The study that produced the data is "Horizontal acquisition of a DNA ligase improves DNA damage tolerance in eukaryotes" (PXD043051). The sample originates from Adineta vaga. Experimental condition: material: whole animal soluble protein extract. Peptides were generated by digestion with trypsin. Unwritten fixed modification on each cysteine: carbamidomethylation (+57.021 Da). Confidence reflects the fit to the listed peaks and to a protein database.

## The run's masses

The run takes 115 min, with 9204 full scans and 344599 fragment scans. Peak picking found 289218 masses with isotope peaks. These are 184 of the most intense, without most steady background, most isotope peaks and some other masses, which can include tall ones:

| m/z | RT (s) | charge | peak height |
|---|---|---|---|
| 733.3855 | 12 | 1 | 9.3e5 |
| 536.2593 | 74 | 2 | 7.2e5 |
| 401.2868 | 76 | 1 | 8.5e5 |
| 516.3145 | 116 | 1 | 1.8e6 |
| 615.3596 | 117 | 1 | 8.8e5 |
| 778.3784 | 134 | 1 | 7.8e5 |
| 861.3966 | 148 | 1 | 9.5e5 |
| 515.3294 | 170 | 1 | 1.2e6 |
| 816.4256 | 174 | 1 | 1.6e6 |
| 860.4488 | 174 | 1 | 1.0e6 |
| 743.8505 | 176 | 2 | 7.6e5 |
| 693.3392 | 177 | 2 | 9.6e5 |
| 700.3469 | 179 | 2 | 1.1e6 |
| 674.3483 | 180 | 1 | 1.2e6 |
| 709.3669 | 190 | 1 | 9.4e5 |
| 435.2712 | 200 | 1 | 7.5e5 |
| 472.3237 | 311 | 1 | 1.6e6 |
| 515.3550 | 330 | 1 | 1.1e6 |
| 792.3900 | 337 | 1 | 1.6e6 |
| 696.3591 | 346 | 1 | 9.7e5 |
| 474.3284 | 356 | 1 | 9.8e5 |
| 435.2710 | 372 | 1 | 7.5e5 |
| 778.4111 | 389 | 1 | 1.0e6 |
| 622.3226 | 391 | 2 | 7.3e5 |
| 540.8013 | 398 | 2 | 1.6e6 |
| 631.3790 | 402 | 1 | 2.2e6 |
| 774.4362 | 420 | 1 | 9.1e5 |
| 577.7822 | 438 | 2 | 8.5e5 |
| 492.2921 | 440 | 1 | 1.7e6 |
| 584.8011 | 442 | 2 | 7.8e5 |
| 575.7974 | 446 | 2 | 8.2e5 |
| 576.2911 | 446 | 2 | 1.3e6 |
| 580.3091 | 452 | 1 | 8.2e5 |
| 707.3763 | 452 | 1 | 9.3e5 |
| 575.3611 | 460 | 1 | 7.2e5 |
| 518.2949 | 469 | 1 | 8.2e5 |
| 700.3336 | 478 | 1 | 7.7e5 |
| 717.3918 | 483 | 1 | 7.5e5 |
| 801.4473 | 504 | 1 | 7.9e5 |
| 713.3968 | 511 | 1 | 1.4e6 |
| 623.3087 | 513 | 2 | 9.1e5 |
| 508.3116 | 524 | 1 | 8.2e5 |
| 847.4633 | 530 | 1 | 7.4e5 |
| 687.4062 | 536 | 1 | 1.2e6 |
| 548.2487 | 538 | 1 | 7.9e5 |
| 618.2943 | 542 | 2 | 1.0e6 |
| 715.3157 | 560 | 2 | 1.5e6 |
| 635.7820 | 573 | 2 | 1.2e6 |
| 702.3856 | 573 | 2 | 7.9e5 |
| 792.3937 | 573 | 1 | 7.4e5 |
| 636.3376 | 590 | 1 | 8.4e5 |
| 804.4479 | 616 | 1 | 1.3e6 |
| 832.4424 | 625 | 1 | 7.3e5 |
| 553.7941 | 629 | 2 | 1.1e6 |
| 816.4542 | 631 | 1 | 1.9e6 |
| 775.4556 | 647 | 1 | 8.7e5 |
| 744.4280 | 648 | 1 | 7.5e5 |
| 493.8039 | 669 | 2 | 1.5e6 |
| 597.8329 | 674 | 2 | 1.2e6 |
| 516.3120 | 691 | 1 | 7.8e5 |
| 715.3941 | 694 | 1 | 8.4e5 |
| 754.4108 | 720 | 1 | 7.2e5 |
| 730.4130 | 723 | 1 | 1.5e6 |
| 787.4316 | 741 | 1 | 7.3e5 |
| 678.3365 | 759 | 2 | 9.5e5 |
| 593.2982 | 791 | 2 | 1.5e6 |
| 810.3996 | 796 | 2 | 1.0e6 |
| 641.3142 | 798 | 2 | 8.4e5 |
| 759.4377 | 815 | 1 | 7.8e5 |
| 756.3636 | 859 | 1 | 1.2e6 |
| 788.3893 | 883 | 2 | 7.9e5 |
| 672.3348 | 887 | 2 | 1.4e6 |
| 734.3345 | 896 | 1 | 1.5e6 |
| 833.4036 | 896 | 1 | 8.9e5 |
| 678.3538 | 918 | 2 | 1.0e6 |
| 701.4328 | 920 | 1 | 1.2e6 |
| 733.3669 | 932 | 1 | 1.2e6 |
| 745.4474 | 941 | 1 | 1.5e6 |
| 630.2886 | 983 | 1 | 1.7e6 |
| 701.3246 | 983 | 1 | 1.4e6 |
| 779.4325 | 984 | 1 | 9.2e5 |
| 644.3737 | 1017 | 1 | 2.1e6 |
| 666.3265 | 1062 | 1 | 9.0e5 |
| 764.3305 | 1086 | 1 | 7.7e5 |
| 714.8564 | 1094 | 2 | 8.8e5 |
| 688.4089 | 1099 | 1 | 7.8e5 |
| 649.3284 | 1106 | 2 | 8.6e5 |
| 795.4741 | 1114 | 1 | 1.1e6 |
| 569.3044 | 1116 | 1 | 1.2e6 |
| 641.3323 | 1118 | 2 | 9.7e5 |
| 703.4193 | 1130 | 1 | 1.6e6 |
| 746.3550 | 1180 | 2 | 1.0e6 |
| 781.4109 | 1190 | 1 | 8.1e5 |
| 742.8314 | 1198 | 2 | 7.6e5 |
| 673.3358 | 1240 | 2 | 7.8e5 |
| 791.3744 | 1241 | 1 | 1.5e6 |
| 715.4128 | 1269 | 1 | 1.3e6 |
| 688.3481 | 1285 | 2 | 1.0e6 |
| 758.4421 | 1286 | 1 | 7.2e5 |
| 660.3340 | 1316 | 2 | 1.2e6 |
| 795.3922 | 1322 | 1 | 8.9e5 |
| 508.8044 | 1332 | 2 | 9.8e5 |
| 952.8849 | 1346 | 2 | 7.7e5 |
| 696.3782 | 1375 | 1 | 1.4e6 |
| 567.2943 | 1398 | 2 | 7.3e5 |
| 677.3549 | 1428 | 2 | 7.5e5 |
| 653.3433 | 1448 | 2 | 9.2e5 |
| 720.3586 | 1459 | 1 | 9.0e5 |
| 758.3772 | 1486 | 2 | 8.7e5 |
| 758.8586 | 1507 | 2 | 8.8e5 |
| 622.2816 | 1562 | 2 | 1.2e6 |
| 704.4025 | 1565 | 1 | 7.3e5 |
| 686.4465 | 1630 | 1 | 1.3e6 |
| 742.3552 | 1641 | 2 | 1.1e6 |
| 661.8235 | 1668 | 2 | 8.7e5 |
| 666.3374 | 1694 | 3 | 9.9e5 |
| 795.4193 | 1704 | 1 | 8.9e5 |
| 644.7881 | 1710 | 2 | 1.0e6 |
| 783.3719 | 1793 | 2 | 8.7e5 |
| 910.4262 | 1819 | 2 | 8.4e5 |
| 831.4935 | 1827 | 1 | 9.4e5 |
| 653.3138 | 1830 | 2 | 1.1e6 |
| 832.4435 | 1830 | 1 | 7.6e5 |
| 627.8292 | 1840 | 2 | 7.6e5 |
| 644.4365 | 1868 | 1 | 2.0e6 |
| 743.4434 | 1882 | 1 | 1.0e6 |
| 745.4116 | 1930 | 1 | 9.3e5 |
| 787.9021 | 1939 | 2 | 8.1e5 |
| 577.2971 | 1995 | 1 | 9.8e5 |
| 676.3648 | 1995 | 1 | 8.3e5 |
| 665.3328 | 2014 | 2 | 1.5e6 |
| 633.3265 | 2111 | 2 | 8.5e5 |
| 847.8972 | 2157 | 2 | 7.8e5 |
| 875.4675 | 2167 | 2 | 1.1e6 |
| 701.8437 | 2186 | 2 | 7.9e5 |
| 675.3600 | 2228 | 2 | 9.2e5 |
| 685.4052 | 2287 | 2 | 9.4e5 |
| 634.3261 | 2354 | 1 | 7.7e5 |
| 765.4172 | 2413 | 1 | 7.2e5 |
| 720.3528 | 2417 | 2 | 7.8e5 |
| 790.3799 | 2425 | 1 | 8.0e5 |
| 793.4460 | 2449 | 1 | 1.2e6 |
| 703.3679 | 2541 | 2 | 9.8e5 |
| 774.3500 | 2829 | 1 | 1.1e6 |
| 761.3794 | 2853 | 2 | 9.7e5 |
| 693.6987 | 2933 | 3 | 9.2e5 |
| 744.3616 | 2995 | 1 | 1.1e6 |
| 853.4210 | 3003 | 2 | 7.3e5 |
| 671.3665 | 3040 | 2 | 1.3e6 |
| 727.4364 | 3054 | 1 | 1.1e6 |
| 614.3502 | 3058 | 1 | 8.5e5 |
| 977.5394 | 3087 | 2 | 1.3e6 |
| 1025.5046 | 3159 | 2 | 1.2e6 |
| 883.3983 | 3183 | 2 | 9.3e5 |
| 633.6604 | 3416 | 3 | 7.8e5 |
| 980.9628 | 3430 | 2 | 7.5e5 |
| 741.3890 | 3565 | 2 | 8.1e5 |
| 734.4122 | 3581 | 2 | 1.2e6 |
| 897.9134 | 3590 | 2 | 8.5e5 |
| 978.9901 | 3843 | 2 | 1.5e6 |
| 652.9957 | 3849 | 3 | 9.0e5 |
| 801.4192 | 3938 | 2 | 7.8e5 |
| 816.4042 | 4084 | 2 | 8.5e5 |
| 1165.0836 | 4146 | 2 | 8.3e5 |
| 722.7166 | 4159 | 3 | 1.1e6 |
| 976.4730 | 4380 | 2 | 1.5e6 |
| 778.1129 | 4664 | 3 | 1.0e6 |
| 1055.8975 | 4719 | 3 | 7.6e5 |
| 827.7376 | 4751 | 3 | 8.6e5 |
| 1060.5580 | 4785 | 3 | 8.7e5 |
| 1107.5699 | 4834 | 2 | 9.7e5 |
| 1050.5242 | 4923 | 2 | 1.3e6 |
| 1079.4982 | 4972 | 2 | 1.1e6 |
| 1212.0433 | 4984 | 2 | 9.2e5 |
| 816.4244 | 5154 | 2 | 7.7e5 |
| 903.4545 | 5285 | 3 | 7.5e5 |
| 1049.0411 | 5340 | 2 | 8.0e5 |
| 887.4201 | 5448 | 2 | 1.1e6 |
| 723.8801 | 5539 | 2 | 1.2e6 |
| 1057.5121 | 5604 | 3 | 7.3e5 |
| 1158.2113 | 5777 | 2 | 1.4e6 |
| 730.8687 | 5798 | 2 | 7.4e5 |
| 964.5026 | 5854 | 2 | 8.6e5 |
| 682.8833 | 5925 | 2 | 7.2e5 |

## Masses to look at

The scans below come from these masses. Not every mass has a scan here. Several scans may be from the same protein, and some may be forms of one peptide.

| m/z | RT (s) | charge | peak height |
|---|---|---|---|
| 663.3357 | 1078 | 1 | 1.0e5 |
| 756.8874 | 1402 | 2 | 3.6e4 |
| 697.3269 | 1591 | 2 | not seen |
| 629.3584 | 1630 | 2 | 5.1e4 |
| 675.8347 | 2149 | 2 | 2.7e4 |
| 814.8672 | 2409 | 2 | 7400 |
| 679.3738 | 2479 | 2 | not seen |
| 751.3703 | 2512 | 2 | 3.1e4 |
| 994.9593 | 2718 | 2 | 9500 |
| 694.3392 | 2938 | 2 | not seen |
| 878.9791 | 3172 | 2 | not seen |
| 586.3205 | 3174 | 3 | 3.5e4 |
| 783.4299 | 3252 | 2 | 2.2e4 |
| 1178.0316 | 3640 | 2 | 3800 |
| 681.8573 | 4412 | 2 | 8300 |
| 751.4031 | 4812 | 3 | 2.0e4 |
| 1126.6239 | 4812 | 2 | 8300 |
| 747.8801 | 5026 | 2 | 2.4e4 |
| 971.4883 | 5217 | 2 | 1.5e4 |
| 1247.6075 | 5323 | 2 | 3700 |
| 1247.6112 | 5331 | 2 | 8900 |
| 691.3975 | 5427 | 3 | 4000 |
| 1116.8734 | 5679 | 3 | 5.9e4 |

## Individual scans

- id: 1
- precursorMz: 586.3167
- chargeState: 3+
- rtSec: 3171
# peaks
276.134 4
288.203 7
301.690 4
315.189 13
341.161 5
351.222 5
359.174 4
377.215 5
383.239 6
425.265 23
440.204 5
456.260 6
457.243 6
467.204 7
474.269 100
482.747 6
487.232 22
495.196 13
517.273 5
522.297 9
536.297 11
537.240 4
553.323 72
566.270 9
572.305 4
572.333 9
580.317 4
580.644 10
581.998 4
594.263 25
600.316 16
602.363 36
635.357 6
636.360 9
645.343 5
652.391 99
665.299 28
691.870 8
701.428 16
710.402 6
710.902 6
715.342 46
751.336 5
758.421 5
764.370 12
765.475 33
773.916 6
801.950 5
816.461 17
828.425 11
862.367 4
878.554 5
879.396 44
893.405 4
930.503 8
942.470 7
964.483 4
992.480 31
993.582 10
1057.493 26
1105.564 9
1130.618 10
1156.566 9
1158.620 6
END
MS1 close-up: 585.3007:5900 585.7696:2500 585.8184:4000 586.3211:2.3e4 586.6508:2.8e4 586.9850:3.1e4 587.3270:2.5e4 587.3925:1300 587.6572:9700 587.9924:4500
Marked peaks: 288.203: y2, 425.265: y3, 553.323: y4, 652.391: y5, 765.475: y6, 383.239: y6 2+, 878.554: y7, 993.582: y8, 495.196: b5, 594.263: b6, 665.299: b7, 764.370: b8, 879.396: b9, 440.204: b9 2+, 992.480: b10, 1105.564: b11, 536.297: y4-NH3, 635.357: y5-NH3, 862.367: b9-NH3, 467.204: a5, 566.270: a6, 964.483: a10, 580.317: parent-H2O 3+, 580.644: parent-NH3 3+
Call: GADNHVAVDLIVQHIR 99%
Source protein: uridine/cytidine kinase (EDS130_LOCUS8860, A0A813YCP5, Adineta ricciae)

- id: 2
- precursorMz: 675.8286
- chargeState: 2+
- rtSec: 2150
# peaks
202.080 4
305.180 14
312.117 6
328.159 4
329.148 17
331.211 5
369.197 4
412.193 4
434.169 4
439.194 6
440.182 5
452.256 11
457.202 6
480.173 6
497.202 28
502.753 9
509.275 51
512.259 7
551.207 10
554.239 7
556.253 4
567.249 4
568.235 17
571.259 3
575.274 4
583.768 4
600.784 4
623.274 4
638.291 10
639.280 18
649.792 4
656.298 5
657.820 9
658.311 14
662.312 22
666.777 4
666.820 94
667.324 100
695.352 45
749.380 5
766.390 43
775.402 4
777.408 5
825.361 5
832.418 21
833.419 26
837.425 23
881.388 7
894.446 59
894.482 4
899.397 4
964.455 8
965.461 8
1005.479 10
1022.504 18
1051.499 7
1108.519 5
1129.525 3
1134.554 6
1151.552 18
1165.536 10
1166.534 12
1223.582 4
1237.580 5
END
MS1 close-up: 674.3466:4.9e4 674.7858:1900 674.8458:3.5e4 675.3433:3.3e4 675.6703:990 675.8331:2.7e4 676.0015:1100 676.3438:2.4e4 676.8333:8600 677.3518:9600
Marked peaks: 305.180: y3, 452.256: y4, 509.275: y5, 695.352: y6, 766.390: y7, 837.425: y8, 894.446: y9, 1022.504: y10, 1151.552: y11, 329.148: b3, 457.202: b4, 656.298: b7, 899.397: b9, 1005.479: y10-NH3, 502.753: y10-H2O 2+, 312.117: b3-NH3, 439.194: b4-H2O, 440.182: b4-NH3, 497.202: b5-NH3, 567.249: b6-H2O, 568.235: b6-NH3, 638.291: b7-H2O, 639.280: b7-NH3, 825.361: b8-NH3, 881.388: b9-H2O, 1129.525: b11-H2O, 666.820: parent-H2O 2+, 667.324: parent-NH3 2+, 328.159: int QGAA
Call: QAEQGAAWGFTGK 99%
Source protein: HpcH/HpaI aldolase/citrate lyase domain-containing protein (XAT740_LOCUS46806, A0A816ACI3, Adineta ricciae)

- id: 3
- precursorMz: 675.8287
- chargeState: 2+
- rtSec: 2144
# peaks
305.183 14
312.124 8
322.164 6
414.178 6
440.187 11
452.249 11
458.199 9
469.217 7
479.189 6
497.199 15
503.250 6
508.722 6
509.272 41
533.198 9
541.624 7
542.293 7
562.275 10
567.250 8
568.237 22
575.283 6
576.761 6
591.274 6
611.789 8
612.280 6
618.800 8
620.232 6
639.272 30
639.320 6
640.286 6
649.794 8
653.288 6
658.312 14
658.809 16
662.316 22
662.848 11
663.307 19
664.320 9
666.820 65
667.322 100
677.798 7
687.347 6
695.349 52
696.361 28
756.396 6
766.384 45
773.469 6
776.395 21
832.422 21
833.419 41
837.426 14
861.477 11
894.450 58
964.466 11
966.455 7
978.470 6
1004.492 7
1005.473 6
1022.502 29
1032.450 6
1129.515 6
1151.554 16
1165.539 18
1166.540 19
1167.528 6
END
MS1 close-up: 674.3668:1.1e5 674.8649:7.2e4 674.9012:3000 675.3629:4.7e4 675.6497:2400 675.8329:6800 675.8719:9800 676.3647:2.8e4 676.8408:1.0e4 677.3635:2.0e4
Same precursor as scan 2 and at about the same time. Shared peaks include that scan's y4, y5, y6, y7, y8, y9, y10 and y11.
Marked peaks: 305.183: y3, 452.249: y4, 509.272: y5, 695.349: y6, 766.384: y7, 837.426: y8, 894.450: y9, 1022.502: y10, 1151.554: y11, 611.789: y12 2+, 1004.492: y10-H2O, 1005.473: y10-NH3, 503.250: y10-NH3 2+, 312.124: b3-NH3, 497.199: b5-NH3, 567.250: b6-H2O, 568.237: b6-NH3, 639.272: b7-NH3, 1129.515: b11-H2O, 666.820: parent-H2O 2+, 667.322: parent-NH3 2+
Call: QAEQGAAWGFTGK 99%
Source protein: HpcH/HpaI aldolase/citrate lyase domain-containing protein (XAT740_LOCUS46806, A0A816ACI3, Adineta ricciae)

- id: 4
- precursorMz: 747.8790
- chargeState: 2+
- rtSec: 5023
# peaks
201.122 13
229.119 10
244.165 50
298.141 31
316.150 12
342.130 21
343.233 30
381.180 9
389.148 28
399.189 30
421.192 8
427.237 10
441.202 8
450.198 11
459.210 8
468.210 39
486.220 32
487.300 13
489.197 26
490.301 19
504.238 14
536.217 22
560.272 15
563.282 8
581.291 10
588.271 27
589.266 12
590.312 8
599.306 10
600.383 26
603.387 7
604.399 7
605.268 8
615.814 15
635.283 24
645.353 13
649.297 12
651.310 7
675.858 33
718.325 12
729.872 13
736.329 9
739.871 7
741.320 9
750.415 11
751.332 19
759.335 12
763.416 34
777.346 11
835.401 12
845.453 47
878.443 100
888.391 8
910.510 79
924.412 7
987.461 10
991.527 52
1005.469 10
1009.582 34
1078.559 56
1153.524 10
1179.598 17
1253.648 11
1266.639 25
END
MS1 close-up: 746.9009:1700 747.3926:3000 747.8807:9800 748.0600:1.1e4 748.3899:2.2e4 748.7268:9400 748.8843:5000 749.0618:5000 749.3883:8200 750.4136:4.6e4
Marked peaks: 244.165: y2, 343.233: y3, 490.301: y4, 603.387: y5, 763.416: y6, 878.443: y7, 991.527: y8, 1078.559: y9, 1179.598: y10, 590.312: y10 2+, 1266.639: y11, 229.119: b2, 316.150: b3, 298.141: b3-H2O, 399.189: b4-H2O, 486.220: b5-H2O, 599.306: b6-H2O, 201.122: a2, 389.148: int IDC, 421.192: int CLF, 536.217: int DCLF
Call: DLSTSIDCLFVPK 99%
Source protein: HpcH/HpaI aldolase/citrate lyase domain-containing protein (XAT740_LOCUS46806, A0A816ACI3, Adineta ricciae)

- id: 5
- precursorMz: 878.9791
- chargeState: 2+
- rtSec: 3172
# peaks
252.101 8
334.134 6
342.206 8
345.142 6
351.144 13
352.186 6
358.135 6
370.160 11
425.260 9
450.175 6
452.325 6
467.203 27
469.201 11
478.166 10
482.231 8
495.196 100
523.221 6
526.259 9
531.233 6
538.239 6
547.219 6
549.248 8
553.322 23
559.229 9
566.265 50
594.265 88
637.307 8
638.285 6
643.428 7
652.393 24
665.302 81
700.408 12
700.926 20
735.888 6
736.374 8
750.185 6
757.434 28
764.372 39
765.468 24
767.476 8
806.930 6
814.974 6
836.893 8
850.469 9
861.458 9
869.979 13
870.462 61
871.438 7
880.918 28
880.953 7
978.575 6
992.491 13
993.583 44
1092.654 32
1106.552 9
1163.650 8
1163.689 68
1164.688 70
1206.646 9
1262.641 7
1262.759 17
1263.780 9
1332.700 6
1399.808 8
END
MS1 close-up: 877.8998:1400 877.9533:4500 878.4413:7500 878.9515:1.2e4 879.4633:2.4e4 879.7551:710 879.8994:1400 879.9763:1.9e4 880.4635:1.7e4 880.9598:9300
The same neutral mass as scan 1, in a different charge state and at about the same time. The peaks in common include scan 1's b7, b8, b10, y3, y4, y5, y6 and y8.
Marked peaks: 425.260: y3, 553.322: y4, 652.393: y5, 765.468: y6, 993.583: y8, 1092.654: y9, 1163.689: y10, 1262.759: y11, 1399.808: y12, 700.408: y12 2+, 757.434: y13 2+, 850.469: y15 2+, 358.135: b4, 495.196: b5, 594.265: b6, 665.302: b7, 764.372: b8, 992.491: b10, 1332.700: b13, 478.166: b5-NH3, 467.203: a5, 566.265: a6, 637.307: a7, 736.374: a8, 869.979: parent-H2O 2+, 870.462: parent-NH3 2+, 1164.688: y10 iso1
Call: GADNHVAVDLIVQHIR 99%
Source protein: uridine/cytidine kinase (EDS130_LOCUS8860, A0A813YCP5, Adineta ricciae)

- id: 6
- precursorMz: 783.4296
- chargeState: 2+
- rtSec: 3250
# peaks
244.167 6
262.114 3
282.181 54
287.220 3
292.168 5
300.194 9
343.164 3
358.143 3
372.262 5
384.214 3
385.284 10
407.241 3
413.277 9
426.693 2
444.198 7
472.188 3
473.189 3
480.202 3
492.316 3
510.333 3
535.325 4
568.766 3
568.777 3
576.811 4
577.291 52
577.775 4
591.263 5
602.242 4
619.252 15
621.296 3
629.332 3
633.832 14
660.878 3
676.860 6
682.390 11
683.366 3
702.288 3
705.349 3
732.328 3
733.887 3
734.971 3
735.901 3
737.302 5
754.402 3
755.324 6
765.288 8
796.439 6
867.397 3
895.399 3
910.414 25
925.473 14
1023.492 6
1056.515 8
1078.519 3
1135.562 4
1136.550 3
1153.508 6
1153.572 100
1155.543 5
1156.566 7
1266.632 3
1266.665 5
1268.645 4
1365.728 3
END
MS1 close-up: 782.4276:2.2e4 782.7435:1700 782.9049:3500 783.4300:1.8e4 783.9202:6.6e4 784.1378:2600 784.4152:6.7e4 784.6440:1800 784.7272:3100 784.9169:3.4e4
Marked peaks: 244.167: y2, 372.262: y3, 535.325: y4, 682.390: y5, 796.439: y6, 925.473: y7, 1056.515: y8, 1153.572: y9, 577.291: y9 2+, 1266.665: y10, 633.832: y10 2+, 1365.728: y11, 683.366: y11 2+, 733.887: y12 2+, 300.194: b3, 413.277: b4, 510.333: b5, 1135.562: y9-H2O, 1136.550: y9-NH3, 568.777: y9-NH3 2+, 282.181: b3-H2O, 492.316: b5-H2O, 385.284: a4, 292.168: int YK, 358.143: int PME, 472.188: int PMEN, 619.252: int PMENF
Call: VTVIPMENFYKPK 99%
Source protein: uridine/cytidine kinase (EDS130_LOCUS8860, A0A813YCP5, Adineta ricciae)

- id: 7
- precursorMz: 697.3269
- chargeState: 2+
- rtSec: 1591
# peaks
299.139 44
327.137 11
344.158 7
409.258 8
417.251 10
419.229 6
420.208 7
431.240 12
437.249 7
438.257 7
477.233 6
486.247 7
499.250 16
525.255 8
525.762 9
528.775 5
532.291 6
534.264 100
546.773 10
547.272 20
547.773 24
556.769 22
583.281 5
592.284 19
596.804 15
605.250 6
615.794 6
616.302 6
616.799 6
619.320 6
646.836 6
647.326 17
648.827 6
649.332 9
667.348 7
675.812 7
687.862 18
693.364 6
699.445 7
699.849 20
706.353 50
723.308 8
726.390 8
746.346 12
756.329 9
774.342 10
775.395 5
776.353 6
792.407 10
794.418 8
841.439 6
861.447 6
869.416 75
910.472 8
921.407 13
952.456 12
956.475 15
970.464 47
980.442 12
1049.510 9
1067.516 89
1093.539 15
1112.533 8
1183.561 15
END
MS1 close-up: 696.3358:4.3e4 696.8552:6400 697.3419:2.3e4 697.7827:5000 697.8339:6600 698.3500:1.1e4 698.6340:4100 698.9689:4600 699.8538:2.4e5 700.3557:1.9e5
Marked peaks: 431.240: y3, 532.291: y4, 619.320: y5, 706.353: y6, 869.416: y7, 970.464: y8, 1067.516: y9, 534.264: y9 2+, 615.794: y10 2+, 327.137: b2, 952.456: y8-H2O, 1049.510: y9-H2O, 525.255: y9-H2O 2+, 299.139: a2, 525.762: y9-H2O 2+ iso1
Call: YYPTYSSTHFK 99%
Source protein: Uncharacterized protein (OKA104_LOCUS28111, A0A819LR85, Adineta steineri)

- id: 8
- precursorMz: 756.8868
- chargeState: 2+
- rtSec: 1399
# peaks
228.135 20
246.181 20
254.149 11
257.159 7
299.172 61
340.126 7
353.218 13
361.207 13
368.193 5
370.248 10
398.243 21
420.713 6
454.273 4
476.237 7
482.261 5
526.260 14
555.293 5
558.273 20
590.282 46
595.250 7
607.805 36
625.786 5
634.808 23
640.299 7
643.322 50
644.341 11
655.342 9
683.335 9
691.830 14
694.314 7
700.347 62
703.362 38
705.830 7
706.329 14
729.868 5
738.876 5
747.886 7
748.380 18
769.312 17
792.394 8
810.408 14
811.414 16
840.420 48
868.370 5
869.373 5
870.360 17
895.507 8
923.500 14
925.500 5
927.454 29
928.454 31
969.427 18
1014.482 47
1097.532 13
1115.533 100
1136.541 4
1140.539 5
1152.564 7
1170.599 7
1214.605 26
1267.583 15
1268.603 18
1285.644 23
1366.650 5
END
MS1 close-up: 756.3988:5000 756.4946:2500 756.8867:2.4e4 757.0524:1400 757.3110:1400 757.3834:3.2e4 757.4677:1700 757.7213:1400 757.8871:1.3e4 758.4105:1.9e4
Marked peaks: 246.181: y2, 361.207: y3, 476.237: y4, 590.282: y5, 703.362: y6, 840.420: y7, 420.713: y7 2+, 927.454: y8, 1014.482: y9, 1115.533: y10, 558.273: y10 2+, 1214.605: y11, 607.805: y11 2+, 1285.644: y12, 643.322: y12 2+, 700.347: y13 2+, 228.135: b2, 299.172: b3, 398.243: b4, 810.408: b8, 923.500: b9, 1152.564: b11, 1267.583: b12, 1366.650: b13, 1097.532: y10-H2O, 1268.603: y12-NH3, 634.808: y12-NH3 2+, 691.830: y13-NH3 2+, 482.261: b5-NH3, 655.342: b7-H2O, 792.394: b8-H2O, 625.786: b12-NH3 2+, 370.248: a4, 747.886: parent-H2O 2+, 748.380: parent-NH3 2+, 928.454: y8 iso1
Call: INAVTSSHINDDVK 99%
Source protein: a variant or close relative of HpcH/HpaI aldolase/citrate lyase domain-containing protein (XAT740_LOCUS46806, A0A816ACI3, Adineta ricciae)

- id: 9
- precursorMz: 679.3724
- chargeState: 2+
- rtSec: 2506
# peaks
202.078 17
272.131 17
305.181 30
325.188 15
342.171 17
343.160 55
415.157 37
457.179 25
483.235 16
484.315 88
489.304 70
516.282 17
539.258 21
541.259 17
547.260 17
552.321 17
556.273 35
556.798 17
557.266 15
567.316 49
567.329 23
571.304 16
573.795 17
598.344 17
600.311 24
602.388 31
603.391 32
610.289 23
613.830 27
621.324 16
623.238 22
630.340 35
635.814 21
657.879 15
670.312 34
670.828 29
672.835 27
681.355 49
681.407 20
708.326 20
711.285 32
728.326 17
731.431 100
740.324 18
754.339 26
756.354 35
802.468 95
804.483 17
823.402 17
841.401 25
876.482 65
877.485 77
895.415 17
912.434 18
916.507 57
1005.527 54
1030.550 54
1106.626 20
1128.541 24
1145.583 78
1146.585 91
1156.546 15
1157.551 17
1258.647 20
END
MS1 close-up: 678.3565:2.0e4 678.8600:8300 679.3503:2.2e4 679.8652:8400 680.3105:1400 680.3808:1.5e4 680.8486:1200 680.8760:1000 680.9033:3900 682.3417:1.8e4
Marked peaks: 305.181: y3, 489.304: y5, 602.388: y6, 731.431: y7, 802.468: y8, 916.507: y9, 1030.550: y10, 1145.583: y11, 556.273: b5, 756.354: b7, 621.324: y12-NH3 2+, 610.289: b6-NH3, 343.160: int LDN, 415.157: int DNNA, 1146.585: y11 iso1
Call: VLDNNAEIALASK 99%
Source protein: Uncharacterized protein (OKA104_LOCUS28111, A0A819LR85, Adineta steineri)

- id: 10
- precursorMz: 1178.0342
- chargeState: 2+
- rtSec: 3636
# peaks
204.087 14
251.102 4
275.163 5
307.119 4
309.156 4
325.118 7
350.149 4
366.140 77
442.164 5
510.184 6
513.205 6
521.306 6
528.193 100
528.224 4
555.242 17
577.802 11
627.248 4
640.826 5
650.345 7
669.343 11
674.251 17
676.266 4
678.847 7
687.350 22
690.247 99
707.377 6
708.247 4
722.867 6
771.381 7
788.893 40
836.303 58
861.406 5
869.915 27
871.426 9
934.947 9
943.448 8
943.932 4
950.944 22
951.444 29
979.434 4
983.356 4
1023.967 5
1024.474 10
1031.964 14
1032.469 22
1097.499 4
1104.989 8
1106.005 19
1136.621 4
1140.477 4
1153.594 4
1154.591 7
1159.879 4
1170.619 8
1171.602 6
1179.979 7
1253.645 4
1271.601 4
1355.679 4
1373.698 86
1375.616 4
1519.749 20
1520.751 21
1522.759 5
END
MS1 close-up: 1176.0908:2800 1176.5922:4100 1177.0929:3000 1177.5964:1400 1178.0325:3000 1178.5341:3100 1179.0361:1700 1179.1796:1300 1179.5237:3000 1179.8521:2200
Marked peaks: nothing assigned
Call: unidentified

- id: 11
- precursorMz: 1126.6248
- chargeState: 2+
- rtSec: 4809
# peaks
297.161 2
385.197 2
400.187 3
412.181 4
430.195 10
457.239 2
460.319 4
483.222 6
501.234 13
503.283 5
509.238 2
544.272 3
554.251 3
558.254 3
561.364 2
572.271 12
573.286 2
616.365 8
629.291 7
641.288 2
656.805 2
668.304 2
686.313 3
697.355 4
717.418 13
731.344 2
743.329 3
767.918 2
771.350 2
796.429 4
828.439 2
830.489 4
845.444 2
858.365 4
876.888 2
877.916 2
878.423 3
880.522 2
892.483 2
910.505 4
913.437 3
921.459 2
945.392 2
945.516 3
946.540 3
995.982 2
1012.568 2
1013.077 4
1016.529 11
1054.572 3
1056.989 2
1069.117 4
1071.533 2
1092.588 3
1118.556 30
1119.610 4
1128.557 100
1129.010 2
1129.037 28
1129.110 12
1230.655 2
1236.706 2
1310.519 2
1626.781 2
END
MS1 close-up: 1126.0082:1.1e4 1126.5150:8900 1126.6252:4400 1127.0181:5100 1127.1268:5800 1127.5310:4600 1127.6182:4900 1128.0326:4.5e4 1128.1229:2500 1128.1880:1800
Marked peaks: 460.319: y4, 1016.529: y9, 1230.655: y11, 1012.568: y18 2+, 1069.117: y19 2+, 697.355: b6, 796.429: b7, 1236.706: b11, 892.483: b8-NH3, 1013.077: y18 2+ iso1
Call: DLKPENVLLTLPDTNETLVK 90%
Source protein: Uncharacterized protein (OKA104_LOCUS28111, A0A819LR85, Adineta steineri)

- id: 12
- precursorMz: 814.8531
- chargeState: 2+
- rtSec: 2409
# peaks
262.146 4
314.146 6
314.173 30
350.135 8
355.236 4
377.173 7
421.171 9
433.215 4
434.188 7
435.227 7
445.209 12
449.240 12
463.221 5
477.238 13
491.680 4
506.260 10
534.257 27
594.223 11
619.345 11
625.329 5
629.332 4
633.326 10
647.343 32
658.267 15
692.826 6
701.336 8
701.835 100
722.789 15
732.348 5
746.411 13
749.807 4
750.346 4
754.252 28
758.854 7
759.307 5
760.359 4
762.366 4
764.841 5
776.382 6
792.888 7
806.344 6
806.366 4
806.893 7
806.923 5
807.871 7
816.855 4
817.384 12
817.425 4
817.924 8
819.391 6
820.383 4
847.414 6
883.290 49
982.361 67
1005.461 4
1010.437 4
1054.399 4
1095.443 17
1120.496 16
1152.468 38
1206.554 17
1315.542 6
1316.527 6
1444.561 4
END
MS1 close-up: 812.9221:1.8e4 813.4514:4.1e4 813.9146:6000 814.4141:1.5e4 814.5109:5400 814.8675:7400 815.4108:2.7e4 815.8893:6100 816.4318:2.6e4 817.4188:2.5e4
Marked peaks: 377.173: y3, 434.188: y4, 594.223: y5, 754.252: y6, 883.290: y7, 982.361: y8, 491.680: y8 2+, 1095.443: y9, 1152.468: y10, 1315.542: y11, 658.267: y11 2+, 1444.561: y12, 722.789: y12 2+, 314.173: b3, 477.238: b4, 534.257: b5, 647.343: b6, 746.411: b7, 749.807: y13-NH3 2+, 629.332: b6-H2O, 449.240: a4, 506.260: a5, 619.345: a6, 806.344: parent-NH3 2+, 350.135: int EYG, 421.171: int AEYG, 463.221: int EYGI
Call: IAEYGIVECCGDDK 99%
Source protein: Uncharacterized protein (XAT740_LOCUS5332, A0A813VY40, Adineta ricciae)

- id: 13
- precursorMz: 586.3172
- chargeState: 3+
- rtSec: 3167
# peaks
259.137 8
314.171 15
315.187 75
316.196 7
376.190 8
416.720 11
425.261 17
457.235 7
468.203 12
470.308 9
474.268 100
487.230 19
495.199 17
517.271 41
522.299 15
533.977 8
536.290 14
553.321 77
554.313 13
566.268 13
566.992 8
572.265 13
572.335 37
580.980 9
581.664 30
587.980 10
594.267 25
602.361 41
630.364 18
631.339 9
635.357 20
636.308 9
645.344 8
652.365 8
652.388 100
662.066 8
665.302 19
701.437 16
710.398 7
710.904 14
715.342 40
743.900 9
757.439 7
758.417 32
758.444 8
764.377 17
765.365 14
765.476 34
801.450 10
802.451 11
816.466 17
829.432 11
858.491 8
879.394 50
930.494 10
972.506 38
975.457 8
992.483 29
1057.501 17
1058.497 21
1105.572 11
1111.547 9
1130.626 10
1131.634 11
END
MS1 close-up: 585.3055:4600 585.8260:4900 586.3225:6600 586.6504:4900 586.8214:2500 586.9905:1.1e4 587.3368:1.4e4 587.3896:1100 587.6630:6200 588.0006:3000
The same precursor as scan 1 and at about the same time. Recurring here: scan 1's b8, b9, b10, b11, y3, y4, y5 and y6.
Marked peaks: 425.261: y3, 553.321: y4, 652.388: y5, 765.476: y6, 757.439: y13 2+, 495.199: b5, 594.267: b6, 665.302: b7, 764.377: b8, 879.394: b9, 992.483: b10, 1105.572: b11, 536.290: y4-NH3, 635.357: y5-NH3, 975.457: b10-NH3, 566.268: a6
Call: GADNHVAVDLIVQHIR 99%
Source protein: uridine/cytidine kinase (EDS130_LOCUS8860, A0A813YCP5, Adineta ricciae)

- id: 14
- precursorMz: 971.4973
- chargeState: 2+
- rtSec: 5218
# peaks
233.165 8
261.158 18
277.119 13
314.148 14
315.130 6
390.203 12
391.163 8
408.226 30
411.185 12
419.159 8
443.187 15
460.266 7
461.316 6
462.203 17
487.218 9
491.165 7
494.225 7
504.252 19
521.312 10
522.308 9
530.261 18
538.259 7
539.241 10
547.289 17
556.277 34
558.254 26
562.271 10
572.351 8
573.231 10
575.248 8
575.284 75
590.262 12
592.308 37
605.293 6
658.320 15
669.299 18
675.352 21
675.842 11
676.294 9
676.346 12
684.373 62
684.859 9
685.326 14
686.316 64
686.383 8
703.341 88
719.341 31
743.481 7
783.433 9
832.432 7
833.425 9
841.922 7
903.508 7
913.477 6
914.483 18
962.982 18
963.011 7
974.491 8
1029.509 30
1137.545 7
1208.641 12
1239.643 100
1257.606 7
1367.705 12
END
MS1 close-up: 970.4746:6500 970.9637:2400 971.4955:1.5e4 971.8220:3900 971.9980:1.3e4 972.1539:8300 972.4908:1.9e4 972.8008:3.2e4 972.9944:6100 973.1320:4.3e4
Marked peaks: 408.226: y3, 521.312: y4, 684.373: y5, 783.433: y6, 914.483: y7, 1029.509: y8, 1239.643: y10, 1367.705: y11, 261.158: b2, 390.203: b3, 504.252: b4, 575.284: b5, 703.341: b6, 913.477: b8, 675.352: y11-H2O 2+, 675.842: y11-NH3 2+, 487.218: b4-NH3, 558.254: b5-NH3, 685.326: b6-H2O, 686.316: b6-NH3, 233.165: a2, 547.289: a5, 962.982: parent-NH3 2+, 277.119: int FE, 314.148: int NAQ, 315.130: int ENA, 391.163: int FEN, 443.187: int ENAQ, 462.203: int FENA, 556.277: int PIDMV, 719.341: int PIDMVY, 676.346: y11-NH3 2+ iso1
Call: LFENAQPIDMVYINFK 99%
Source protein: HpcH/HpaI aldolase/citrate lyase domain-containing protein (XAT740_LOCUS46806, A0A816ACI3, Adineta ricciae)

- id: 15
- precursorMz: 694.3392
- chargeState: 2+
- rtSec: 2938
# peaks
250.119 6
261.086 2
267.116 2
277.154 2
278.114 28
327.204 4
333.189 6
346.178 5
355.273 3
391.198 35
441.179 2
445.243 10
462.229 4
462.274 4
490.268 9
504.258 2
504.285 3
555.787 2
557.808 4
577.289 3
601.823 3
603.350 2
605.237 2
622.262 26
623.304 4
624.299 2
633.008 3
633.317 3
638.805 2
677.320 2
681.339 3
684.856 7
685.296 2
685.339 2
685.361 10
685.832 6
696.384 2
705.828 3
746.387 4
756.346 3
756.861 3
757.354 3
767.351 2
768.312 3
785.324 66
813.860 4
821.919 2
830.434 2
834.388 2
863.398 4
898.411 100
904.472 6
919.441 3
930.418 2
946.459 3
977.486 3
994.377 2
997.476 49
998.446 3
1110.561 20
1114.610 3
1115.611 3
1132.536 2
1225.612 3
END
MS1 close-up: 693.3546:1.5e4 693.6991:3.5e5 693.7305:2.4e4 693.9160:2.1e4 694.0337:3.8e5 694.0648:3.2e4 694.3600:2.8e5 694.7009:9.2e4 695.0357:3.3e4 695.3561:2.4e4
Marked peaks: 333.189: y3, 462.229: y4, 622.262: y5, 785.324: y6, 898.411: y7, 997.476: y8, 1110.561: y9, 555.787: y9 2+, 278.114: b2, 391.198: b3, 490.268: b4, 603.350: b5, 605.237: y5-NH3, 261.086: b2-NH3, 250.119: a2, 462.274: a4, 685.339: parent-H2O 2+, 277.154: int LY, 327.204: int NLV
Call: YNLVLYCESAR 95%; alternatively YNLVIYCESAR 5%
The I/L forms fit the peaks equally well.
Source protein: HpcH/HpaI aldolase/citrate lyase domain-containing protein (XAT740_LOCUS46806, A0A816ACI3, Adineta ricciae)

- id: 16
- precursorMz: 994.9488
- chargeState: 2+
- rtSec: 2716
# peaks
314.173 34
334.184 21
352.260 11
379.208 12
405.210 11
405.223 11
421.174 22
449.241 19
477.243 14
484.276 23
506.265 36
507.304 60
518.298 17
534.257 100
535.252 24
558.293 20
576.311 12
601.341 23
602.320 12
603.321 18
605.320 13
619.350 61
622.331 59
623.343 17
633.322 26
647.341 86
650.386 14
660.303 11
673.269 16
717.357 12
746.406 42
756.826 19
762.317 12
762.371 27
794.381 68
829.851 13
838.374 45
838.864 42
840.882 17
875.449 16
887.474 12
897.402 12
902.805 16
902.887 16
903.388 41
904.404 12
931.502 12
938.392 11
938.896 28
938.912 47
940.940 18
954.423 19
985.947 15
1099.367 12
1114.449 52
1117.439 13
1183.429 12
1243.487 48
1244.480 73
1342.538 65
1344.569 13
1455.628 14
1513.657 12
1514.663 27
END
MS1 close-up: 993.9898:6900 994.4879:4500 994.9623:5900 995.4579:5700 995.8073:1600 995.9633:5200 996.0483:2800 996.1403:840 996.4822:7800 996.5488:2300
Relative to scan 12, the neutral mass is about 360.19 Da heavier. Shared peaks include that scan's b3, b4, b5, b6 and b7. Moved by the same mass: that scan's y4 to 794.381 (y7 here), y5 to 954.423 (y8 here), y6 to 1114.449 (y9 here), y7 to 1243.487 (y10 here), y8 to 1342.538 (y11 here).
Marked peaks: 379.208: y3, 507.304: y4, 622.331: y5, 794.381: y7, 954.423: y8, 1114.449: y9, 1243.487: y10, 1342.538: y11, 1455.628: y12, 756.826: y13 2+, 838.374: y14 2+, 902.887: y15 2+, 938.392: y16 2+, 314.173: b3, 477.243: b4, 534.257: b5, 647.341: b6, 746.406: b7, 875.449: b8, 829.851: y14-NH3 2+, 449.241: a4, 506.265: a5, 619.350: a6, 985.947: parent-H2O 2+, 421.174: int AEYG, 1244.480: y10 iso1
Call: IAEYGIVECCGDDKFGR 99%
Source protein: Uncharacterized protein (XAT740_LOCUS5332, A0A813VY40, Adineta ricciae)

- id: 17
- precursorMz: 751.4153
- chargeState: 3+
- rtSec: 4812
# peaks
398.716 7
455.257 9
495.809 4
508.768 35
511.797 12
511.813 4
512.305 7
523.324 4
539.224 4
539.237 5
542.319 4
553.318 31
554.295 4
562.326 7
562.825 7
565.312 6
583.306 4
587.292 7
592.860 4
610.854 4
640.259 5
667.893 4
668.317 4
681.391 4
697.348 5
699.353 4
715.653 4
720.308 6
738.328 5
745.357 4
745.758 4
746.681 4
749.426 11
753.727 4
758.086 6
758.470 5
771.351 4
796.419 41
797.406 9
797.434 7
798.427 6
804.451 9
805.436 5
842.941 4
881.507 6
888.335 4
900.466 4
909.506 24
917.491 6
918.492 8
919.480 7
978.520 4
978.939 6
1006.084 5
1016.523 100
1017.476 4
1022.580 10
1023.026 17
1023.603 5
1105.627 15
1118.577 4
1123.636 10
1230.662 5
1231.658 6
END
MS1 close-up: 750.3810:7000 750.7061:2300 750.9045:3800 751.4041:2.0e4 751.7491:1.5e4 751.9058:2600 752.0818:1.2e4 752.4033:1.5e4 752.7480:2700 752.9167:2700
The same neutral mass as scan 11, in a different charge state and at about the same time. The peaks in common include scan 11's b6, b7, y9 and y11.
Marked peaks: 804.451: y7, 919.480: y8, 1016.523: y9, 508.768: y9 2+, 565.312: y10 2+, 1230.662: y11, 583.306: b5, 697.348: b6, 796.419: b7, 398.716: b7 2+, 909.506: b8, 455.257: b8 2+, 1022.580: b9, 511.797: b9 2+, 1123.636: b10, 562.326: b10 2+, 1105.627: b10-H2O, 553.318: b10-H2O 2+, 881.507: a8, 562.825: b10 2+ iso1, 1231.658: y11 iso1
Call: DLKPENVLLTLPDTNETLVK 90%
Source protein: Uncharacterized protein (OKA104_LOCUS28111, A0A819LR85, Adineta steineri)

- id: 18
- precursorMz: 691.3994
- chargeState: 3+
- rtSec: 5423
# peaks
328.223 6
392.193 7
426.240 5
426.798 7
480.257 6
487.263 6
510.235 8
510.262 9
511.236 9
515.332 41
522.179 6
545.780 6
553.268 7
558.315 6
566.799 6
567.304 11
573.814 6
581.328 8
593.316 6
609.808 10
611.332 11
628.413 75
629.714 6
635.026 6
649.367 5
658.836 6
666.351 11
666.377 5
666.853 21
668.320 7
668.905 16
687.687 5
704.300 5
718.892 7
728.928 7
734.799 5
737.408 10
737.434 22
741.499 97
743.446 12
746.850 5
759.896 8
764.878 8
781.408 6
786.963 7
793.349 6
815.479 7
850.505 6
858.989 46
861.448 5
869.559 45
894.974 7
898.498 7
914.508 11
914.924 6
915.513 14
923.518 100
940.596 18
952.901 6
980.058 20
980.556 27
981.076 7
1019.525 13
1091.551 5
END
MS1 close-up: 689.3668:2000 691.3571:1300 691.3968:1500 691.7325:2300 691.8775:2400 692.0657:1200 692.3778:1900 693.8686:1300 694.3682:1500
Marked peaks: 515.332: y4, 628.413: y5, 741.499: y6, 869.559: y7, 940.596: y8, 668.905: y12 2+, 737.434: y13 2+, 786.963: y14 2+, 815.479: y15 2+, 858.989: y16 2+, 923.518: y17 2+, 980.058: y18 2+, 1019.525: b10, 510.262: b10 2+, 566.799: b11 2+, 666.351: b13 2+, 728.928: y13-NH3 2+, 914.508: y17-H2O 2+, 581.328: b6-H2O, 593.316: b12-H2O 2+, 328.223: a3, 980.556: y18 2+ iso1
Call: LLESGVHPDALAQIIQVLR 99%
Source protein: Mitotic-spindle organizing protein 1 (EDS130_LOCUS14993, A0A814H041, Adineta ricciae)

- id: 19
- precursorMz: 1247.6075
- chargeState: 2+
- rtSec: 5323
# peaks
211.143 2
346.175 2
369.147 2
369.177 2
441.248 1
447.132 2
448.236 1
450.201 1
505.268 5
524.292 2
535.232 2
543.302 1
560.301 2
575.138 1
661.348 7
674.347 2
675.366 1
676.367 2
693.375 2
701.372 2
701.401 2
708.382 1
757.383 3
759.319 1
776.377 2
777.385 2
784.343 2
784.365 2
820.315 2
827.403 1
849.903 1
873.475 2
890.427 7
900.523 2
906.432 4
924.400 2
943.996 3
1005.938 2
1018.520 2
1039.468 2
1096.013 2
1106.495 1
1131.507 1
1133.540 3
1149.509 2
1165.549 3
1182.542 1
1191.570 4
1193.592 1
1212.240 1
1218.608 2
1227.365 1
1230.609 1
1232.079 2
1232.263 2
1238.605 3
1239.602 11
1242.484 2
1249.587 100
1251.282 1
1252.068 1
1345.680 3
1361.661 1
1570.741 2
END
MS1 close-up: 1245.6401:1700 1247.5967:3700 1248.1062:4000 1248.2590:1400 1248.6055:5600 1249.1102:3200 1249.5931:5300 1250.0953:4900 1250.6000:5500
Marked peaks: 505.268: y5, 661.348: y7, 776.377: y8, 1018.520: y10, 1133.540: y11, 1345.680: y13, 211.143: b2, 560.301: b5, 674.347: b6, 890.427: b8, 1149.509: b10, 1361.661: b12, 1182.542: y22-NH3 2+, 441.248: b4-H2O, 757.383: b7-H2O, 1131.507: b10-H2O, 1238.605: parent-H2O 2+
Call: LPTFTNTDCVVLDLEDGVAESAK 90%
Source protein: HpcH/HpaI aldolase/citrate lyase domain-containing protein (XAT740_LOCUS46806, A0A816ACI3, Adineta ricciae)

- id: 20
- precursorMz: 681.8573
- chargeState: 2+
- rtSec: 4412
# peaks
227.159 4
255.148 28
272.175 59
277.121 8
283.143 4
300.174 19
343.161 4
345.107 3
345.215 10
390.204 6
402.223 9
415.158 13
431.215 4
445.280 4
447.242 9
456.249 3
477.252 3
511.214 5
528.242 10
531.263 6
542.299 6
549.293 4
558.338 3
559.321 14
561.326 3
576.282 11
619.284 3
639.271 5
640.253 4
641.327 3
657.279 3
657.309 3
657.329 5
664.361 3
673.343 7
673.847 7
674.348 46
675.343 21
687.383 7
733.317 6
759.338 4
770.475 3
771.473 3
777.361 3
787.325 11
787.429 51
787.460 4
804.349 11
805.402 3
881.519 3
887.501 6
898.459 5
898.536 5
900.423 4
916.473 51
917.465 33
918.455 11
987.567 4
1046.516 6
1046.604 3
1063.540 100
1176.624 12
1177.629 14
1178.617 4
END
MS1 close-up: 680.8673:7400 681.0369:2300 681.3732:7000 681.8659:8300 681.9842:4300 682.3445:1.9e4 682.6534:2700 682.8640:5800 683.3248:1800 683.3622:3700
Marked peaks: 445.280: y4, 559.321: y5, 1063.540: y9, 657.329: b6, 918.455: b8, 542.299: y5-NH3, 1046.516: y9-NH3, 900.423: b8-H2O, 673.343: parent-NH3 2+, 673.847: parent-NH3 2+ iso1
Call: IVSPEMFNNAIK 35%
Source protein: Uncharacterized protein (EDS130_LOCUS20704, A0A814Q423, Adineta ricciae), if the peptide is right

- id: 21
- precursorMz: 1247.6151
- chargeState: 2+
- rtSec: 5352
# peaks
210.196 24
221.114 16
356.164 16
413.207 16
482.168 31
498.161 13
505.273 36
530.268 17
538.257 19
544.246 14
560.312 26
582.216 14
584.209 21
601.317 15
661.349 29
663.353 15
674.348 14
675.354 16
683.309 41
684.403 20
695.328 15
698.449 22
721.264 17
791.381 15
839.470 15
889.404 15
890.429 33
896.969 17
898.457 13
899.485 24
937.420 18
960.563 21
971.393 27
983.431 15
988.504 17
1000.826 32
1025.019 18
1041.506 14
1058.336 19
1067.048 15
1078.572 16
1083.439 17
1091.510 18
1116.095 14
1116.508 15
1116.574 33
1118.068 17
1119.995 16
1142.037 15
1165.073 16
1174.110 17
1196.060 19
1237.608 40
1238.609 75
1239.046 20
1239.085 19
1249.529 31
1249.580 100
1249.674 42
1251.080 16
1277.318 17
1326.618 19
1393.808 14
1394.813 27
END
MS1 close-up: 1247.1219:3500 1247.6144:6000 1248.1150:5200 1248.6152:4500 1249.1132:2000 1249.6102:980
Same precursor as scan 19 and at about the same time. Shared peaks include scan 19's b5, b6, b8 and y7.
Marked peaks: 661.349: y7, 560.312: b5, 674.348: b6, 890.429: b8, 1116.508: y11-NH3, 1238.609: parent-H2O 2+, 1239.085: parent-NH3 2+
Call: LPTFTNTDCVVLDLEDGVAESAK 60%
Source protein: HpcH/HpaI aldolase/citrate lyase domain-containing protein (XAT740_LOCUS46806, A0A816ACI3, Adineta ricciae), if the peptide is right

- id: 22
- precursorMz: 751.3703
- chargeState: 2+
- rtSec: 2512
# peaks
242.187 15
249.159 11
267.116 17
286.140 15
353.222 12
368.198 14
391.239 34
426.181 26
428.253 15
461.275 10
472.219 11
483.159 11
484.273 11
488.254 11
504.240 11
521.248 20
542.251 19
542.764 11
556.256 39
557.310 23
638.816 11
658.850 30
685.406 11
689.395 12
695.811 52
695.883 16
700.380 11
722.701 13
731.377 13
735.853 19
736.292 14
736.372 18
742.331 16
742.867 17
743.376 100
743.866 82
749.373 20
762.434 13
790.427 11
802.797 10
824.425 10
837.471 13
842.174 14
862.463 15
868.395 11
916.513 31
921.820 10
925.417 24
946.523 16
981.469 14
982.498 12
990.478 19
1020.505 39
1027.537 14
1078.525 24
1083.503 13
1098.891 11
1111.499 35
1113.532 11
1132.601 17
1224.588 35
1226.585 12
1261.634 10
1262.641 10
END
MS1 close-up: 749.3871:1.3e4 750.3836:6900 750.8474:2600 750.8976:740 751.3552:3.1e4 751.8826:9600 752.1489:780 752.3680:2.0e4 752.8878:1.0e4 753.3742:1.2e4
Marked peaks: 391.239: y3, 521.248: b4, 868.395: b7, 925.417: b8, 1111.499: b9, 556.256: b9 2+, 1224.588: b10, 1083.503: a9
Call: SYNRPSYGWLMK 65%
Source protein: Uncharacterized protein (XAT740_LOCUS5332, A0A813VY40, Adineta ricciae), if the peptide is right

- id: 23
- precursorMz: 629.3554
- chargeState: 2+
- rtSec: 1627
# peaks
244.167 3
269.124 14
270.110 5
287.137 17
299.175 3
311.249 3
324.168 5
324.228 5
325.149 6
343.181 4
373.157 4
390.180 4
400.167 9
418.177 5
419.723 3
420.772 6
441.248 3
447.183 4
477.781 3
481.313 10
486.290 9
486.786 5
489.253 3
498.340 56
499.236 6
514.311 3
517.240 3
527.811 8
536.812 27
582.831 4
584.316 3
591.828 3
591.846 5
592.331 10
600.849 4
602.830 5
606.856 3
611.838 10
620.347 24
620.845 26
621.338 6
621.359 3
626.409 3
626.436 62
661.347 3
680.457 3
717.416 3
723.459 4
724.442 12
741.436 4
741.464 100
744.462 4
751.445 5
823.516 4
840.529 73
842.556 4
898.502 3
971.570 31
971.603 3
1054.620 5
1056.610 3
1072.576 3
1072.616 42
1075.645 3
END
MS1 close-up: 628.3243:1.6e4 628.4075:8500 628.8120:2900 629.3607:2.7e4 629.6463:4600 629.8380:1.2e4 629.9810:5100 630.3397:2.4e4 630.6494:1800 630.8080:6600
Marked peaks: 498.340: y4, 626.436: y5, 741.464: y6, 840.529: y7, 420.772: y7 2+, 971.570: y8, 486.290: y8 2+, 1072.616: y9, 536.812: y9 2+, 600.849: y10 2+, 287.137: b3, 418.177: b4, 517.240: b5, 481.313: y4-NH3, 723.459: y6-H2O, 724.442: y6-NH3, 823.516: y7-NH3, 477.781: y8-NH3 2+, 1054.620: y9-H2O, 527.811: y9-H2O 2+, 591.828: y10-H2O 2+, 592.331: y10-NH3 2+, 269.124: b3-H2O, 270.110: b3-NH3, 400.167: b4-H2O, 499.236: b5-H2O, 390.180: a4, 489.253: a5, 620.347: parent-H2O 2+, 620.845: parent-NH3 2+, 324.228: int PLL
Call: GQTMVDKPLLR 99%
Source protein: HpcH/HpaI aldolase/citrate lyase domain-containing protein (XAT740_LOCUS46806, A0A816ACI3, Adineta ricciae)

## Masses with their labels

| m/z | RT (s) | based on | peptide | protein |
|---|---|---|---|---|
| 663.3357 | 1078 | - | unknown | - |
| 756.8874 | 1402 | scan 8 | INAVTSSHINDDVK | a variant or close relative of HpcH/HpaI aldolase/citrate lyase domain-containing protein (A0A816ACI3) |
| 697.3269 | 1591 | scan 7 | YYPTYSSTHFK | Uncharacterized protein (A0A819LR85) |
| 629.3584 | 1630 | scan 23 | GQTMVDKPLLR | HpcH/HpaI aldolase/citrate lyase domain-containing protein (A0A816ACI3) |
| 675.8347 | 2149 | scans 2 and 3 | QAEQGAAWGFTGK | HpcH/HpaI aldolase/citrate lyase domain-containing protein (A0A816ACI3) |
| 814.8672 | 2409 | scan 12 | IAEYGIVECCGDDK | Uncharacterized protein (A0A813VY40) |
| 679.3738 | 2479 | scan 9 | VLDNNAEIALASK | Uncharacterized protein (A0A819LR85) |
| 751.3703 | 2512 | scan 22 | SYNRPSYGWLMK (uncertain) | Uncharacterized protein (A0A813VY40), if the peptide is right |
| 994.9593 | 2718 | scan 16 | IAEYGIVECCGDDKFGR | Uncharacterized protein (A0A813VY40) |
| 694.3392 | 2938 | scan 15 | YNLVLYCESAR | HpcH/HpaI aldolase/citrate lyase domain-containing protein (A0A816ACI3) |
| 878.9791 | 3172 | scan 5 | GADNHVAVDLIVQHIR | uridine/cytidine kinase (A0A813YCP5) |
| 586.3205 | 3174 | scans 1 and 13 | GADNHVAVDLIVQHIR | uridine/cytidine kinase (A0A813YCP5) |
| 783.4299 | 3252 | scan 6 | VTVIPMENFYKPK | uridine/cytidine kinase (A0A813YCP5) |
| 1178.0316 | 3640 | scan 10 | unknown | - |
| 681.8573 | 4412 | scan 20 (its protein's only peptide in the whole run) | IVSPEMFNNAIK (only a guess) | Uncharacterized protein (A0A814Q423), if the peptide is right (rests on one peptide) |
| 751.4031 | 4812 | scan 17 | DLKPENVLLTLPDTNETLVK | Uncharacterized protein (A0A819LR85) |
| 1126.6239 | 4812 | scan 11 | DLKPENVLLTLPDTNETLVK | Uncharacterized protein (A0A819LR85) |
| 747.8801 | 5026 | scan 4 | DLSTSIDCLFVPK | HpcH/HpaI aldolase/citrate lyase domain-containing protein (A0A816ACI3) |
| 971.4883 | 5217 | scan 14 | LFENAQPIDMVYINFK | HpcH/HpaI aldolase/citrate lyase domain-containing protein (A0A816ACI3) |
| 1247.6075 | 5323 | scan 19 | LPTFTNTDCVVLDLEDGVAESAK | HpcH/HpaI aldolase/citrate lyase domain-containing protein (A0A816ACI3) |
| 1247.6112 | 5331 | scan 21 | LPTFTNTDCVVLDLEDGVAESAK (uncertain) | HpcH/HpaI aldolase/citrate lyase domain-containing protein (A0A816ACI3), if the peptide is right |
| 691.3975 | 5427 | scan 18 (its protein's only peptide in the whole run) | LLESGVHPDALAQIIQVLR | Mitotic-spindle organizing protein 1 (A0A814H041) (rests on one peptide) |
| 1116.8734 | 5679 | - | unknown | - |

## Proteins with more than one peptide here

- Scans 1, 5, 6 and 13: 2 peptides of uridine/cytidine kinase (EDS130_LOCUS8860, A0A813YCP5, Adineta ricciae). These scans cover residues 41-53 and 197-212 of its 237 residues.
- Scans 2, 3, 4, 8, 14, 15, 19 and 23: 7 peptides of HpcH/HpaI aldolase/citrate lyase domain-containing protein (XAT740_LOCUS46806, A0A816ACI3, Adineta ricciae) or of its close relatives. Scan 21 may belong here too.
- Scans 7, 9, 11 and 17: 3 peptides of Uncharacterized protein (OKA104_LOCUS28111, A0A819LR85, Adineta steineri). These scans cover residues 75-85, 119-131 and 285-304 of its 491 residues.
- Scans 12 and 16: 2 peptides of Uncharacterized protein (XAT740_LOCUS5332, A0A813VY40, Adineta ricciae). These scans cover residues 571-587 of its 938 residues. Scan 22 may belong here too.